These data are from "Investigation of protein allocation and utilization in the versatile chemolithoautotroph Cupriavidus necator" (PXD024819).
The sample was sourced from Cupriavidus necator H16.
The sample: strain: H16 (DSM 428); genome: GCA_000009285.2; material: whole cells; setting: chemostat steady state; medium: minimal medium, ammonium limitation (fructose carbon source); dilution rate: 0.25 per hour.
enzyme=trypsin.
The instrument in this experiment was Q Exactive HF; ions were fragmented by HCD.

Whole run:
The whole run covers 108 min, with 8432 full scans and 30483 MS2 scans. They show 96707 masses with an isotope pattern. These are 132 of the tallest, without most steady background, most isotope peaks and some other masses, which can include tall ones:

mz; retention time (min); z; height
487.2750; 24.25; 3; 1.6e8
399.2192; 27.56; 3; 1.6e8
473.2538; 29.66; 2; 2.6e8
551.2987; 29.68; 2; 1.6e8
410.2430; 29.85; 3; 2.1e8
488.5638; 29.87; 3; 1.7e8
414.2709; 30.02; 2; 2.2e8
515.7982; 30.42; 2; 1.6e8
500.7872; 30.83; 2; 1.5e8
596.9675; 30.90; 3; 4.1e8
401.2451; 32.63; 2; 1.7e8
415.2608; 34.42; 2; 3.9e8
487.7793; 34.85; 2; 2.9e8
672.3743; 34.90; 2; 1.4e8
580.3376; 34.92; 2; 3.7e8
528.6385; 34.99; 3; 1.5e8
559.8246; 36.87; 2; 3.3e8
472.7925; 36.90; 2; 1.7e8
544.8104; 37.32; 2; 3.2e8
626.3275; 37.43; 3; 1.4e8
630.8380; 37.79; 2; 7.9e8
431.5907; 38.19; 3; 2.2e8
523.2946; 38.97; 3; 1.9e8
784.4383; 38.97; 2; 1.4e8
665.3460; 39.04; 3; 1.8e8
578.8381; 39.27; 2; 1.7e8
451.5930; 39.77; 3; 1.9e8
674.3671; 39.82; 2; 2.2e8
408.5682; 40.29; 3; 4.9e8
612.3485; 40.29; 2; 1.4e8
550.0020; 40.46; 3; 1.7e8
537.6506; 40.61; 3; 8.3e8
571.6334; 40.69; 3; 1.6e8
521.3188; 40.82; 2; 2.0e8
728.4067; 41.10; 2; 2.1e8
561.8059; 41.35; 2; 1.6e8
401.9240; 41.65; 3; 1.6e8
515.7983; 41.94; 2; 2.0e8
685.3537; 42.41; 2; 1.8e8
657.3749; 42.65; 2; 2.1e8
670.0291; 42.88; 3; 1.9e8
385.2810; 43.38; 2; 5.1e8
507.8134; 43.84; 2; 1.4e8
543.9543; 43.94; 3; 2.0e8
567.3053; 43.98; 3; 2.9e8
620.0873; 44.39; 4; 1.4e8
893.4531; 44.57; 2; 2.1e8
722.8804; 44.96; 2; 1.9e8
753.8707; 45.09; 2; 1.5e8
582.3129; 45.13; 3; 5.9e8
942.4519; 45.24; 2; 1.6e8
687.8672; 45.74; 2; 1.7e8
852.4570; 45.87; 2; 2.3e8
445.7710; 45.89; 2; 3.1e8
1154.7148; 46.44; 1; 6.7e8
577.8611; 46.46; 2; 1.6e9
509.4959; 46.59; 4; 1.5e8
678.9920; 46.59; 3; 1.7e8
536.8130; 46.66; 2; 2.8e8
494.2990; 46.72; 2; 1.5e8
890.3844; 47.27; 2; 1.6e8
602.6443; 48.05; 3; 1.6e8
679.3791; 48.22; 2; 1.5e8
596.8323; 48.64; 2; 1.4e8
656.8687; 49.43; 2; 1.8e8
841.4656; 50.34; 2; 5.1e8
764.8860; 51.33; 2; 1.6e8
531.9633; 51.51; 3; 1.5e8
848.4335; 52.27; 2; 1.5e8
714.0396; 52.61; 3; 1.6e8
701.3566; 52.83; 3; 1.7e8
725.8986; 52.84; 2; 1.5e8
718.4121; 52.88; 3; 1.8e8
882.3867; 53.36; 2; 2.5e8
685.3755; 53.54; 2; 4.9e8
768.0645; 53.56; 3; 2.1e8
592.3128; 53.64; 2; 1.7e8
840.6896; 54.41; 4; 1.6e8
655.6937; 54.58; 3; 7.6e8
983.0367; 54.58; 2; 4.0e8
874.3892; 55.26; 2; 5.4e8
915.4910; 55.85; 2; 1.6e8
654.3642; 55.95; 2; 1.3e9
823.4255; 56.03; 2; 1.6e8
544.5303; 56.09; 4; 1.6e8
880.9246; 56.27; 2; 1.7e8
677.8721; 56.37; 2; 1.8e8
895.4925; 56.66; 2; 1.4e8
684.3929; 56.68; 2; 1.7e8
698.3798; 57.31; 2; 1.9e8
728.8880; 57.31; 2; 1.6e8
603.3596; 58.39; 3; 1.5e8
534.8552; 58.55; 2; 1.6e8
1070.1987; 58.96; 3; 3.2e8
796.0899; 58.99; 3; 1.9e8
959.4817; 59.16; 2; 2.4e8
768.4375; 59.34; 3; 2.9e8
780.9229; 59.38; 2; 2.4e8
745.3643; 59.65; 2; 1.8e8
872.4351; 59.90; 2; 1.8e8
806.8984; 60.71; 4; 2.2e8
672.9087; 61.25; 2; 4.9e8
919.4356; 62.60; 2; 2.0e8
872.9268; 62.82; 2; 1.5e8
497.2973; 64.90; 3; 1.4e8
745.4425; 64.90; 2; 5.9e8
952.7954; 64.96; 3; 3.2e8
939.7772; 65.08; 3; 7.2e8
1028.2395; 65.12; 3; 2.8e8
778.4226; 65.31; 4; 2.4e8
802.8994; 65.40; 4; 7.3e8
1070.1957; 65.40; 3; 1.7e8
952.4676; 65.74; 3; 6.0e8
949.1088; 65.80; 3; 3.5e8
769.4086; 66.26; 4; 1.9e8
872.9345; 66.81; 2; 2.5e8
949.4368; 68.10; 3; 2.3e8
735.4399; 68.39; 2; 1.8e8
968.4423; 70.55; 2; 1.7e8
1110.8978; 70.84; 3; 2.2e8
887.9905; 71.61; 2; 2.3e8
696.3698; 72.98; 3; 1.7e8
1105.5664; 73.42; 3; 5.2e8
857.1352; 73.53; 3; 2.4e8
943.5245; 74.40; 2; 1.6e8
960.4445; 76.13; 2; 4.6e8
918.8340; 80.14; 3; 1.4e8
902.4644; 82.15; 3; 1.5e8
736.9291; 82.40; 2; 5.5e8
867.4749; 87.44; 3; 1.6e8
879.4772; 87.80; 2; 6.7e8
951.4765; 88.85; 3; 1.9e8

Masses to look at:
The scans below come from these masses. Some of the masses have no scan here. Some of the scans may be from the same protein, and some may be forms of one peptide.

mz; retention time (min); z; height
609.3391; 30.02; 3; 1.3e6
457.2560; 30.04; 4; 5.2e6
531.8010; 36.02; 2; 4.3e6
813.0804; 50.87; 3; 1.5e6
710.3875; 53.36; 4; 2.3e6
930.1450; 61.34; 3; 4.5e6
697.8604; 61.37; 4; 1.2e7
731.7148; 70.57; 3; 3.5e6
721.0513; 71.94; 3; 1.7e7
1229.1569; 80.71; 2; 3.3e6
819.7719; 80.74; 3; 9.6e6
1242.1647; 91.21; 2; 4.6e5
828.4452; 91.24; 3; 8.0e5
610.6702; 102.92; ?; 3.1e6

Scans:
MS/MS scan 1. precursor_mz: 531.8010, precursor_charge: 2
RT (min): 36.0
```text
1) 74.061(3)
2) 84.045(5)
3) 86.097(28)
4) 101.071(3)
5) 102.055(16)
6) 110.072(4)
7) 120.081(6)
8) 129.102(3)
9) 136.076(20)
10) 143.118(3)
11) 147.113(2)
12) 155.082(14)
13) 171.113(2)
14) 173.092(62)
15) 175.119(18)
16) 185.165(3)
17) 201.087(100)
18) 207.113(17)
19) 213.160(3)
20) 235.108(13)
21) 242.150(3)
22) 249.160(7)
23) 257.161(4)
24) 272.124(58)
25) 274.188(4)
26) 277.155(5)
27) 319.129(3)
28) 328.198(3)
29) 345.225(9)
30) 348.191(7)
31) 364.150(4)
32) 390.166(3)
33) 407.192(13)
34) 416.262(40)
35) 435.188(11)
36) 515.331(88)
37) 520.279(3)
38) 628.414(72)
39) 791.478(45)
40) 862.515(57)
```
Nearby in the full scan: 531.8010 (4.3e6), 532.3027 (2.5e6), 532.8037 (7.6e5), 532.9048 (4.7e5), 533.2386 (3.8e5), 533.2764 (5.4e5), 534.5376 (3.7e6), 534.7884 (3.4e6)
Potential peptides:
#1 AEAYIVAAVR, probability 0.99
Labelled peaks: y1 = 175.119, y2 = 274.188, y3 = 345.225, y4 = 416.262, y5 = 515.331, y6 = 628.414, y7 = 791.478, y8 = 862.515, b2 = 201.087, b3 = 272.124, b4 = 435.188, y2-NH3 = 257.161, y3-NH3 = 328.198, a2 = 173.092, a4 = 407.192, int. VA-CO = 143.118, int. VA = 171.113, int. IV-CO = 185.165, int. AY-CO = 207.113, int. IV = 213.160, int. AY = 235.108, int. VAA = 242.150, int. YI-CO = 249.160, int. YI = 277.155, int. AYI = 348.191, int. EAY = 364.150, imm. E-H2O = 84.045, imm. L/I = 86.097, imm. E = 102.055, imm. Y = 136.076

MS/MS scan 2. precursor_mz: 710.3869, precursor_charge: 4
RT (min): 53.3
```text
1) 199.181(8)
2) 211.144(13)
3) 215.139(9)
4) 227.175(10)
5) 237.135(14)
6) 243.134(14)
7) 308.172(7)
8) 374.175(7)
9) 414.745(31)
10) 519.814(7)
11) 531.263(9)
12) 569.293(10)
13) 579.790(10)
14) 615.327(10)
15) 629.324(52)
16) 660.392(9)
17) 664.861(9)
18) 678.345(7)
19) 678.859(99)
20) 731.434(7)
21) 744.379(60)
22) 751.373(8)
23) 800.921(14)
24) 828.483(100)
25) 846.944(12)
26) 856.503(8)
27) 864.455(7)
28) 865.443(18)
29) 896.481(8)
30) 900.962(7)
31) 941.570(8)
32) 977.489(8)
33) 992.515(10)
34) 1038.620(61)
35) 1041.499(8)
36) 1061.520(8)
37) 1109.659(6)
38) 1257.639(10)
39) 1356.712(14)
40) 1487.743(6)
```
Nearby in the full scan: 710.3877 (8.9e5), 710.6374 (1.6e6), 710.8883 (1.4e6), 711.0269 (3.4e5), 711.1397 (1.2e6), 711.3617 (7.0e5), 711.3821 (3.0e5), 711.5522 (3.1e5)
Potential peptides:
#1 VHAMTVIGHDPVVMLEAPLPATEVALK, probability 0.99
Labelled peaks: y6 = 660.392, y7 = 731.434, y8 = 828.483, y8^2+ = 414.745, y9 = 941.570, y10 = 1038.620, y10^2+ = 519.814, y11 = 1109.659, b2 = 237.135, b3 = 308.172, b10 = 1061.520, b10^2+ = 531.263, b11^2+ = 579.790, b12 = 1257.639, b12^2+ = 629.324, b13 = 1356.712, b13^2+ = 678.859, b14 = 1487.743, b14^2+ = 744.379, b15^2+ = 800.921, b16^2+ = 865.443, b17^2+ = 900.962, int. PL = 211.144, int. LE-CO = 215.139, int. LE = 243.134, int. MLE = 374.175, int. PATEVA = 569.293

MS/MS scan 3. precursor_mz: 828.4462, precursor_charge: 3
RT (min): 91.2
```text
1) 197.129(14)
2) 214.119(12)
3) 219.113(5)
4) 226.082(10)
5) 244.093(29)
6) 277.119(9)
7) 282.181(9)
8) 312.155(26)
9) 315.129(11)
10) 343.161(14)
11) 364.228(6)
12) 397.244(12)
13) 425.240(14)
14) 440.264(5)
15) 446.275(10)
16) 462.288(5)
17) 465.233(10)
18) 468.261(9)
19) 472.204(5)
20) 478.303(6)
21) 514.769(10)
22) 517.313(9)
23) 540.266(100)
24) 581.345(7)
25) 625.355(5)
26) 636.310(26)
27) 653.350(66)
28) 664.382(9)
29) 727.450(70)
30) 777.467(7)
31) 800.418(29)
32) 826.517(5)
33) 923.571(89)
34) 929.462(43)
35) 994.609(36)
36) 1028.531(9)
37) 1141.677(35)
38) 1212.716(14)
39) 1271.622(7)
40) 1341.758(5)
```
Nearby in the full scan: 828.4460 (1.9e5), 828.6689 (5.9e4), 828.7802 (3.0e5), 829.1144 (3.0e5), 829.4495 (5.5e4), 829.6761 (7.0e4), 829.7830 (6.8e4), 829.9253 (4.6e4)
Potential peptides:
#1 (+26)-IGDIDLFEVNEAFAPVPLAWLK, probability 0.90
Labelled peaks: y3 = 446.275, y4 = 517.313, y6 = 727.450, y6^2+ = 364.228, y7 = 826.517, y8 = 923.571, y8^2+ = 462.288, y9 = 994.609, y10 = 1141.677, y11 = 1212.716, y12 = 1341.758, b2 = 197.129, b3 = 312.155, b4 = 425.240, b5 = 540.266, b6 = 653.350, b7 = 800.418, b8 = 929.462, b9 = 1028.531, b11 = 1271.622, a4 = 397.244, a6 = 625.355, int. VN = 214.119, int. AF = 219.113, int. NE-H2O = 226.082, int. NE = 244.093, int. FE = 277.119, int. PLA = 282.181, int. NEA = 315.129, int. EVN = 343.161, int. PLAW = 468.261, int. EVNE = 472.204, int. PVPLA = 478.303, int. PLAWL = 581.345, int. PVPLAW = 664.382

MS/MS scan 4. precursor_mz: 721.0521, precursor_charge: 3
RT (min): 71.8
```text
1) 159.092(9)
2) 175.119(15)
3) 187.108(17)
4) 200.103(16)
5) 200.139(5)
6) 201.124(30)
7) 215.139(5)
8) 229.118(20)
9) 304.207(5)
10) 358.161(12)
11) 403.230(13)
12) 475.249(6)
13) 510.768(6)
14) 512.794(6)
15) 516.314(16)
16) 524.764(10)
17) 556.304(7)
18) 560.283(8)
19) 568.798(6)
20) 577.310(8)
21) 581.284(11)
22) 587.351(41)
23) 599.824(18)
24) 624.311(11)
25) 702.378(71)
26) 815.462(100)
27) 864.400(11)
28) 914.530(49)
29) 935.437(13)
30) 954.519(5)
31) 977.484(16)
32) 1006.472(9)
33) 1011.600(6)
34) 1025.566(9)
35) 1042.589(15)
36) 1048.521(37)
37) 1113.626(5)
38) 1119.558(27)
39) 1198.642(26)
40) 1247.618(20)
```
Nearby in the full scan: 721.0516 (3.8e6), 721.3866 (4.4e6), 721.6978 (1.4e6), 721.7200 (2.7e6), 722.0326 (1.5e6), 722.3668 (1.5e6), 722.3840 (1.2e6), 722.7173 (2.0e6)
Potential peptides:
#1 LSGWHPADLAAQVLDALVER, probability 0.99
Labelled peaks: y1 = 175.119, y3 = 403.230, y4 = 516.314, y5 = 587.351, y6 = 702.378, y7 = 815.462, y8 = 914.530, y9 = 1042.589, y10 = 1113.626, b2 = 201.124, b5 = 581.284, b8 = 864.400, b9 = 977.484, b10 = 1048.521, b10^2+ = 524.764, b11 = 1119.558, b11^2+ = 560.283, b12 = 1247.618, b12^2+ = 624.311, y9-NH3 = 1025.566, y9-H2O^2+ = 512.794, int. AQ = 200.103, int. DL = 229.118, imm. W = 159.092

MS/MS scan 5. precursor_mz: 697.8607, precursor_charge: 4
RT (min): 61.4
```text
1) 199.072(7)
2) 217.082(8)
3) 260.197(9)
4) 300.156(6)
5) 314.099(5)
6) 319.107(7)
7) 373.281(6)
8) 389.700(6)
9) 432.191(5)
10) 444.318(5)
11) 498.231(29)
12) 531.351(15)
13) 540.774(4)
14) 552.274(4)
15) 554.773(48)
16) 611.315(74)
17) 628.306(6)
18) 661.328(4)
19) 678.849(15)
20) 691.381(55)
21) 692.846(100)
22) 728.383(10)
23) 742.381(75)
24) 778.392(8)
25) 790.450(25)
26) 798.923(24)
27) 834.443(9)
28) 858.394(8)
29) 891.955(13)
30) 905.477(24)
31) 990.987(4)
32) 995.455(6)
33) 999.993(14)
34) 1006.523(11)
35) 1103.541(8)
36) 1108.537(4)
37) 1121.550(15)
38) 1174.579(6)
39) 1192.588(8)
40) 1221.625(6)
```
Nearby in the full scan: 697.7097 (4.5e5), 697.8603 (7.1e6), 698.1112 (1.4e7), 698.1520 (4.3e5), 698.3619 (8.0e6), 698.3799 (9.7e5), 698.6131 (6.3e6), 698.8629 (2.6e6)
Potential peptides:
#1 RNELDTEHLLYVLADTDVC(cam)SALLK, probability 0.99
Labelled peaks: y2 = 260.197, y3 = 373.281, y4 = 444.318, y5 = 531.351, y6 = 691.381, y7 = 790.450, y8 = 905.477, y9 = 1006.523, y10 = 1121.550, y11 = 1192.588, b5 = 628.306, b7 = 858.394, b8 = 995.455, b8^2+ = 498.231, b9 = 1108.537, b9^2+ = 554.773, b10 = 1221.625, b10^2+ = 611.315, b11^2+ = 692.846, b12^2+ = 742.381, b13^2+ = 798.923, b14^2+ = 834.443, b15^2+ = 891.955, b17^2+ = 999.993, y10-H2O = 1103.541, y10-H2O^2+ = 552.274, y11-H2O = 1174.579, b17-H2O^2+ = 990.987, int. DT-H2O = 199.072, int. DT = 217.082, int. LAD = 300.156, int. C(cam)SA = 319.107, int. C(cam)SAL = 432.191

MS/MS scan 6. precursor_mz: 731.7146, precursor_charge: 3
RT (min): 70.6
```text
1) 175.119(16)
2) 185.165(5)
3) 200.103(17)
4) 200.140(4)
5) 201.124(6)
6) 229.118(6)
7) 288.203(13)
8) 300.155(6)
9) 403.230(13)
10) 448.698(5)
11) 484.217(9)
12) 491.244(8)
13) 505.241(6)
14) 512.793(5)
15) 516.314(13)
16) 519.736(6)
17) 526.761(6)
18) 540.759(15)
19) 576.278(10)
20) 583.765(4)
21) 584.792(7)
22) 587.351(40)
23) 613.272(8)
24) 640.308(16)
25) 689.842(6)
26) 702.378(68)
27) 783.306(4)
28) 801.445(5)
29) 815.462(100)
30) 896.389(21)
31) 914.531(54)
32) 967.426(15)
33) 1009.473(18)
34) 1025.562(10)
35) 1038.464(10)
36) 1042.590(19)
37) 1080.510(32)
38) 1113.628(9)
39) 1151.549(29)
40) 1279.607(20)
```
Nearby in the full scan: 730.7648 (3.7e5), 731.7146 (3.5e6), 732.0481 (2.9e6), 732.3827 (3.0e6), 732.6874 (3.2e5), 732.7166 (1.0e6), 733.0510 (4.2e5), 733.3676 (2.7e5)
Compared with scan 4, this peptide measures about 31.99 Da heavier. Shared peaks include scan 4's y3, y4, y5, y6, y7, y8, y9 and y10. Shifted by that mass, divided by the ion's charge: that scan's b5 to 613.272, b8 to 896.389, b9 to 1009.473, b10 to 1080.510, b10^2+ to 540.759.
Potential peptides:
#1 LSGW(diox)HPADLAAQVLDALVER, probability 0.85
#2 anything else, probability 0.15
Labelled peaks: y1 = 175.119, y3 = 403.230, y4 = 516.314, y5 = 587.351, y6 = 702.378, y7 = 815.462, y8 = 914.531, y9 = 1042.590, y10 = 1113.628, b2 = 201.124, b5 = 613.272, b8 = 896.389, b8^2+ = 448.698, b9 = 1009.473, b9^2+ = 505.241, b10 = 1080.510, b10^2+ = 540.759, b11 = 1151.549, b11^2+ = 576.278, b12 = 1279.607, b12^2+ = 640.308, b13^2+ = 689.842, y9-NH3 = 1025.562, y9-H2O^2+ = 512.793, int. AQ = 200.103, int. DL = 229.118, int. ADL = 300.155

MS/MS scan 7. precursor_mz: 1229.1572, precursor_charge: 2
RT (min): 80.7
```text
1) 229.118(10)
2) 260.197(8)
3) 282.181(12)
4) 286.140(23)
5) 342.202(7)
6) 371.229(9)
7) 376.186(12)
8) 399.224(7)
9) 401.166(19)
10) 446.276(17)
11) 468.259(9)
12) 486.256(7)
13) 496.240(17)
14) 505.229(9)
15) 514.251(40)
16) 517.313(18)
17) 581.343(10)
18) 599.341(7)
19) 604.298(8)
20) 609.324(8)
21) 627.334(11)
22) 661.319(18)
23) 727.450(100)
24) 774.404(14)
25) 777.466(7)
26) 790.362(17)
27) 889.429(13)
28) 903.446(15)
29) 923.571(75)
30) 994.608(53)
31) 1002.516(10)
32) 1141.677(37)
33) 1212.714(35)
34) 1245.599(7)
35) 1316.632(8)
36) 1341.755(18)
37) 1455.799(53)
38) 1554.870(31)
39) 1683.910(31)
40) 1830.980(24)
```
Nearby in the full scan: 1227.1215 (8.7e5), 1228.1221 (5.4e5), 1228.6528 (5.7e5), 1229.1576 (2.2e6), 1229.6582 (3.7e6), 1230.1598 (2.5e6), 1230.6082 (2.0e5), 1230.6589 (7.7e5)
Compared with scan 3, this peptide measures about 26.02 Da lighter. Shared peaks include that scan's y3, y4, y6, y8, y9, y10, y11 and y12. Shifted by that mass: scan 3's b3 to 286.140, b4 to 399.224, b5 to 514.251, b6 to 627.334, b7 to 774.404.
Potential peptides:
#1 IGDIDLFEVNEAFAPVPLAWLK, probability 0.99
Labelled peaks: y2 = 260.197, y3 = 446.276, y4 = 517.313, y6 = 727.450, y8 = 923.571, y9 = 994.608, y10 = 1141.677, y11 = 1212.714, y12 = 1341.755, y13 = 1455.799, y14 = 1554.870, y15 = 1683.910, y16 = 1830.980, b3 = 286.140, b4 = 399.224, b5 = 514.251, b6 = 627.334, b7 = 774.404, b8 = 903.446, b9 = 1002.516, b11 = 1245.599, b12 = 1316.632, b5-H2O = 496.240, b6-H2O = 609.324, a4 = 371.229, a5 = 486.256, a6 = 599.341, int. DI = 229.118, int. PLA = 282.181, int. IDL = 342.202, int. DLF = 376.186, int. GDID = 401.166, int. PLAW = 468.259, int. DLFE = 505.229, int. PLAWL = 581.343

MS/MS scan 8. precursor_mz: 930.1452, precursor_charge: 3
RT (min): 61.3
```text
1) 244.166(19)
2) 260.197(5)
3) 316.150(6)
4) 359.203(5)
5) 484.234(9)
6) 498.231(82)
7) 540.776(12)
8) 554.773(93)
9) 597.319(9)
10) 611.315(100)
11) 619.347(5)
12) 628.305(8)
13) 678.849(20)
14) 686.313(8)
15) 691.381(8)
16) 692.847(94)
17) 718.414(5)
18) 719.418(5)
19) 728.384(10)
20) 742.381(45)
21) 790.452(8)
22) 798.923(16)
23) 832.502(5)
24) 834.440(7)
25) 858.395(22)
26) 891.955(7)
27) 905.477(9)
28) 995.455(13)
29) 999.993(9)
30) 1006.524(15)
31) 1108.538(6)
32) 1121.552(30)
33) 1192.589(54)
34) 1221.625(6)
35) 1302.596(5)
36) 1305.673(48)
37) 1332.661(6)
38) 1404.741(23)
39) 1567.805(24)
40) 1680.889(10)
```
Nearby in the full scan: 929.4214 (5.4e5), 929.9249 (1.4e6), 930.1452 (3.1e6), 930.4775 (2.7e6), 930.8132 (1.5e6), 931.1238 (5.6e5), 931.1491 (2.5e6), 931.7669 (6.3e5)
The same neutral mass as scan 5, in a different charge state and at about the same time. The peaks in common include that scan's b17^2+, y2, y6, y7, y8, y9, y10 and y11.
Potential peptides:
#1 RNELDTEHLLYVLADTDVC(cam)SALLK, probability 0.99
Labelled peaks: y2 = 260.197, y6 = 691.381, y7 = 790.452, y8 = 905.477, y9 = 1006.524, y10 = 1121.552, y11 = 1192.589, y12 = 1305.673, y13 = 1404.741, y14 = 1567.805, y15 = 1680.889, b5 = 628.305, b7 = 858.395, b8 = 995.455, b8^2+ = 498.231, b9 = 1108.538, b9^2+ = 554.773, b10 = 1221.625, b10^2+ = 611.315, b11^2+ = 692.847, b12^2+ = 742.381, b13^2+ = 798.923, b14^2+ = 834.440, b15^2+ = 891.955, b17^2+ = 999.993, int. TDV = 316.150

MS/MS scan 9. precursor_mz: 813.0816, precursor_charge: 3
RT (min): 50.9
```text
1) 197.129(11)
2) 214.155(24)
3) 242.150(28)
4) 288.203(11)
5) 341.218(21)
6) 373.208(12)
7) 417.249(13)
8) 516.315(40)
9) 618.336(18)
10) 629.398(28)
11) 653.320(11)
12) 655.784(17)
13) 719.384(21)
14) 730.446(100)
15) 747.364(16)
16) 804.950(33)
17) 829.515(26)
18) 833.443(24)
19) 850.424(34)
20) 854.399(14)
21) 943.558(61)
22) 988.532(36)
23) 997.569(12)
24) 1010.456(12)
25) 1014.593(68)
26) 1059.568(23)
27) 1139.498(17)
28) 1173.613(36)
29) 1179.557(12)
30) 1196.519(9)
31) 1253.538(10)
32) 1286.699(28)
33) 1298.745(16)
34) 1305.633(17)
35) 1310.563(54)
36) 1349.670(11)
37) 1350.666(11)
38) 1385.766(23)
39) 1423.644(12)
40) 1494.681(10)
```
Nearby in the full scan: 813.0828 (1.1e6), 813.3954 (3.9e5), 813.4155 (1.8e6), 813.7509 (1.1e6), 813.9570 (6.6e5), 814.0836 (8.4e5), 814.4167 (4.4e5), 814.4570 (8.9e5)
Potential peptides:
#1 RYGLQTMC(cam)EGGGLANVTIVERL, probability 0.99
Labelled peaks: y2 = 288.203, y3 = 417.249, y4 = 516.315, y5 = 629.398, y6 = 730.446, y7 = 829.515, y8 = 943.558, y9 = 1014.593, y13 = 1298.745, b5 = 618.336, b6 = 719.384, b7 = 850.424, b8 = 1010.456, b9 = 1139.498, b10 = 1196.519, b11 = 1253.538, b12 = 1310.563, b12^2+ = 655.784, b13 = 1423.644, b14 = 1494.681, b16^2+ = 854.399, y9-NH3 = 997.569, int. LQ-CO = 214.155, int. LQ = 242.150

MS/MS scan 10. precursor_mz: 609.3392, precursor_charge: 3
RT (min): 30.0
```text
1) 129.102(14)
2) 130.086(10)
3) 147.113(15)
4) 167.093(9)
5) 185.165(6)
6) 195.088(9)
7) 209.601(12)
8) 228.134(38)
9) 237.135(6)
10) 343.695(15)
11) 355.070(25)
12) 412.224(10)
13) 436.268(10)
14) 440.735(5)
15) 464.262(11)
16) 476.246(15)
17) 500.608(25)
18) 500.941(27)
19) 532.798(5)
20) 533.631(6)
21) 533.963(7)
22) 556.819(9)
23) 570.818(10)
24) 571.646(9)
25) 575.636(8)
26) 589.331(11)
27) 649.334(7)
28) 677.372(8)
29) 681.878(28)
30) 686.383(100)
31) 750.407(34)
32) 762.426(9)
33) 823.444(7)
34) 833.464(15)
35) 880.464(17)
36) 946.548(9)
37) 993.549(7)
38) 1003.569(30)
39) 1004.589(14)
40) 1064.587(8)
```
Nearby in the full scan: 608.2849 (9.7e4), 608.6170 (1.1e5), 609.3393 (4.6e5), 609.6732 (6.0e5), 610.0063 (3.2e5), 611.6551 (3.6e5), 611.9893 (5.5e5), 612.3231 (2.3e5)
Potential peptides:
#1 LNVHGGAIALGHPLGGSGAK, probability 0.99
Labelled peaks: y1 = 147.113, y6 = 476.246, y7 = 589.331, y8 = 686.383, y8^2+ = 343.695, y9 = 823.444, y9^2+ = 412.224, y10 = 880.464, y10^2+ = 440.735, y11 = 993.549, y12 = 1064.587, y12^2+ = 532.798, y16^2+ = 681.878, y17^2+ = 750.407, y17^3+ = 500.608, y18^3+ = 533.631, y19^3+ = 571.646, b2 = 228.134, b4 = 464.262, b8 = 762.426, b9 = 833.464, b10 = 946.548, b11 = 1003.569, b12^2+ = 570.818, y1-H2O = 129.102, y1-NH3 = 130.086, a4 = 436.268, int. HG-CO = 167.093, int. HG = 195.088, int. VH = 237.135, y17^3+ M+1 = 500.941, y18^3+ M+1 = 533.963

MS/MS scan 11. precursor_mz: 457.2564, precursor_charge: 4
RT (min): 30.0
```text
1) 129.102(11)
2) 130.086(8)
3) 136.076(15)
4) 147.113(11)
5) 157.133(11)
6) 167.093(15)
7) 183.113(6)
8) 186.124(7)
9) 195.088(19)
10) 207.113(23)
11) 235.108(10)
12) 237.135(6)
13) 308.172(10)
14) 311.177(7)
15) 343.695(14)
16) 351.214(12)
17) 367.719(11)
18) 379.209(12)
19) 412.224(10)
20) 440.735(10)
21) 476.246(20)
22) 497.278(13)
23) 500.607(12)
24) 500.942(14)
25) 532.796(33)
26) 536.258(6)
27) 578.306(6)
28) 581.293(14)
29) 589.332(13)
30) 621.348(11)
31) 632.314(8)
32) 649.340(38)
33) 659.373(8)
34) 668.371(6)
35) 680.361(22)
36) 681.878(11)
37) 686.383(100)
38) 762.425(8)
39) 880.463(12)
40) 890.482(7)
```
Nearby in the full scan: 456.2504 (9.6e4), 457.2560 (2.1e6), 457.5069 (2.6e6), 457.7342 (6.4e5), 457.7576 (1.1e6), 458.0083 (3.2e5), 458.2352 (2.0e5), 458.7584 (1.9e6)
Same neutral mass as scan 10, in a different charge state and at about the same time. The peaks in common include that scan's y8, y8^2+, y9^2+, y10, y10^2+, y12^2+, y16^2+ and y17^3+.
Potential peptides:
#1 LNVHGGAIALGHPLGGSGAK, probability 0.99
Labelled peaks: y1 = 147.113, y6 = 476.246, y7 = 589.332, y8 = 686.383, y8^2+ = 343.695, y9^2+ = 412.224, y10 = 880.463, y10^2+ = 440.735, y11^2+ = 497.278, y12^2+ = 532.796, y16^2+ = 681.878, y17^3+ = 500.607, b6 = 578.306, b7 = 649.340, b8 = 762.425, y1-H2O = 129.102, y1-NH3 = 130.086, y8-H2O = 668.371, b7-NH3 = 632.314, a7 = 621.348, int. HG-CO = 167.093, int. HG = 195.088, int. VH = 237.135, int. LGH = 308.172, int. ALGH = 379.209, y17^3+ M+1 = 500.942

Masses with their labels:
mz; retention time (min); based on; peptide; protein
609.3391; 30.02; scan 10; LNVHGGAIALGHPLGGSGAK; Acetyl-CoA C-acyltransferase (Q0K368)
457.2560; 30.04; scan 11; LNVHGGAIALGHPLGGSGAK; Acetyl-CoA C-acyltransferase (Q0K368)
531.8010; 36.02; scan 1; AEAYIVAAVR; Acetyl-CoA C-acyltransferase (Q0K368)
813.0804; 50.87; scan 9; RYGLQTMC(cam)EGGGLANVTIVERL; Acetyl-CoA C-acyltransferase (Q0K368)
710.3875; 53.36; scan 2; VHAMTVIGHDPVVMLEAPLPATEVALK; Acetyl-CoA C-acyltransferase (Q0K368)
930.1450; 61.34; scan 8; RNELDTEHLLYVLADTDVC(cam)SALLK; clpC2
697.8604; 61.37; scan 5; RNELDTEHLLYVLADTDVC(cam)SALLK; clpC2
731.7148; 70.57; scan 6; LSGW(diox)HPADLAAQVLDALVER; Acetyl-CoA C-acyltransferase (Q0K368)
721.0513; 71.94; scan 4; LSGWHPADLAAQVLDALVER; Acetyl-CoA C-acyltransferase (Q0K368)
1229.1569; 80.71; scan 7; IGDIDLFEVNEAFAPVPLAWLK; Acetyl-CoA C-acyltransferase (Q0K368)
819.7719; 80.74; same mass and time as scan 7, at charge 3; IGDIDLFEVNEAFAPVPLAWLK; Acetyl-CoA C-acyltransferase (Q0K368)
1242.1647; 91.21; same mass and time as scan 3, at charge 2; (+26)-IGDIDLFEVNEAFAPVPLAWLK; Acetyl-CoA C-acyltransferase (Q0K368)
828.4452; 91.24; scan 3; (+26)-IGDIDLFEVNEAFAPVPLAWLK; Acetyl-CoA C-acyltransferase (Q0K368)
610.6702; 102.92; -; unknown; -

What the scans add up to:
- Scans 1, 2, 3, 4, 6, 7, 9, 10 and 11: 6 peptides of Acetyl-CoA C-acyltransferase (H16_B0759, Q0K368). These scans cover residues 2-11, 21-40, 274-300, 306-327, 336-355 and 370-391 of its 391 residues.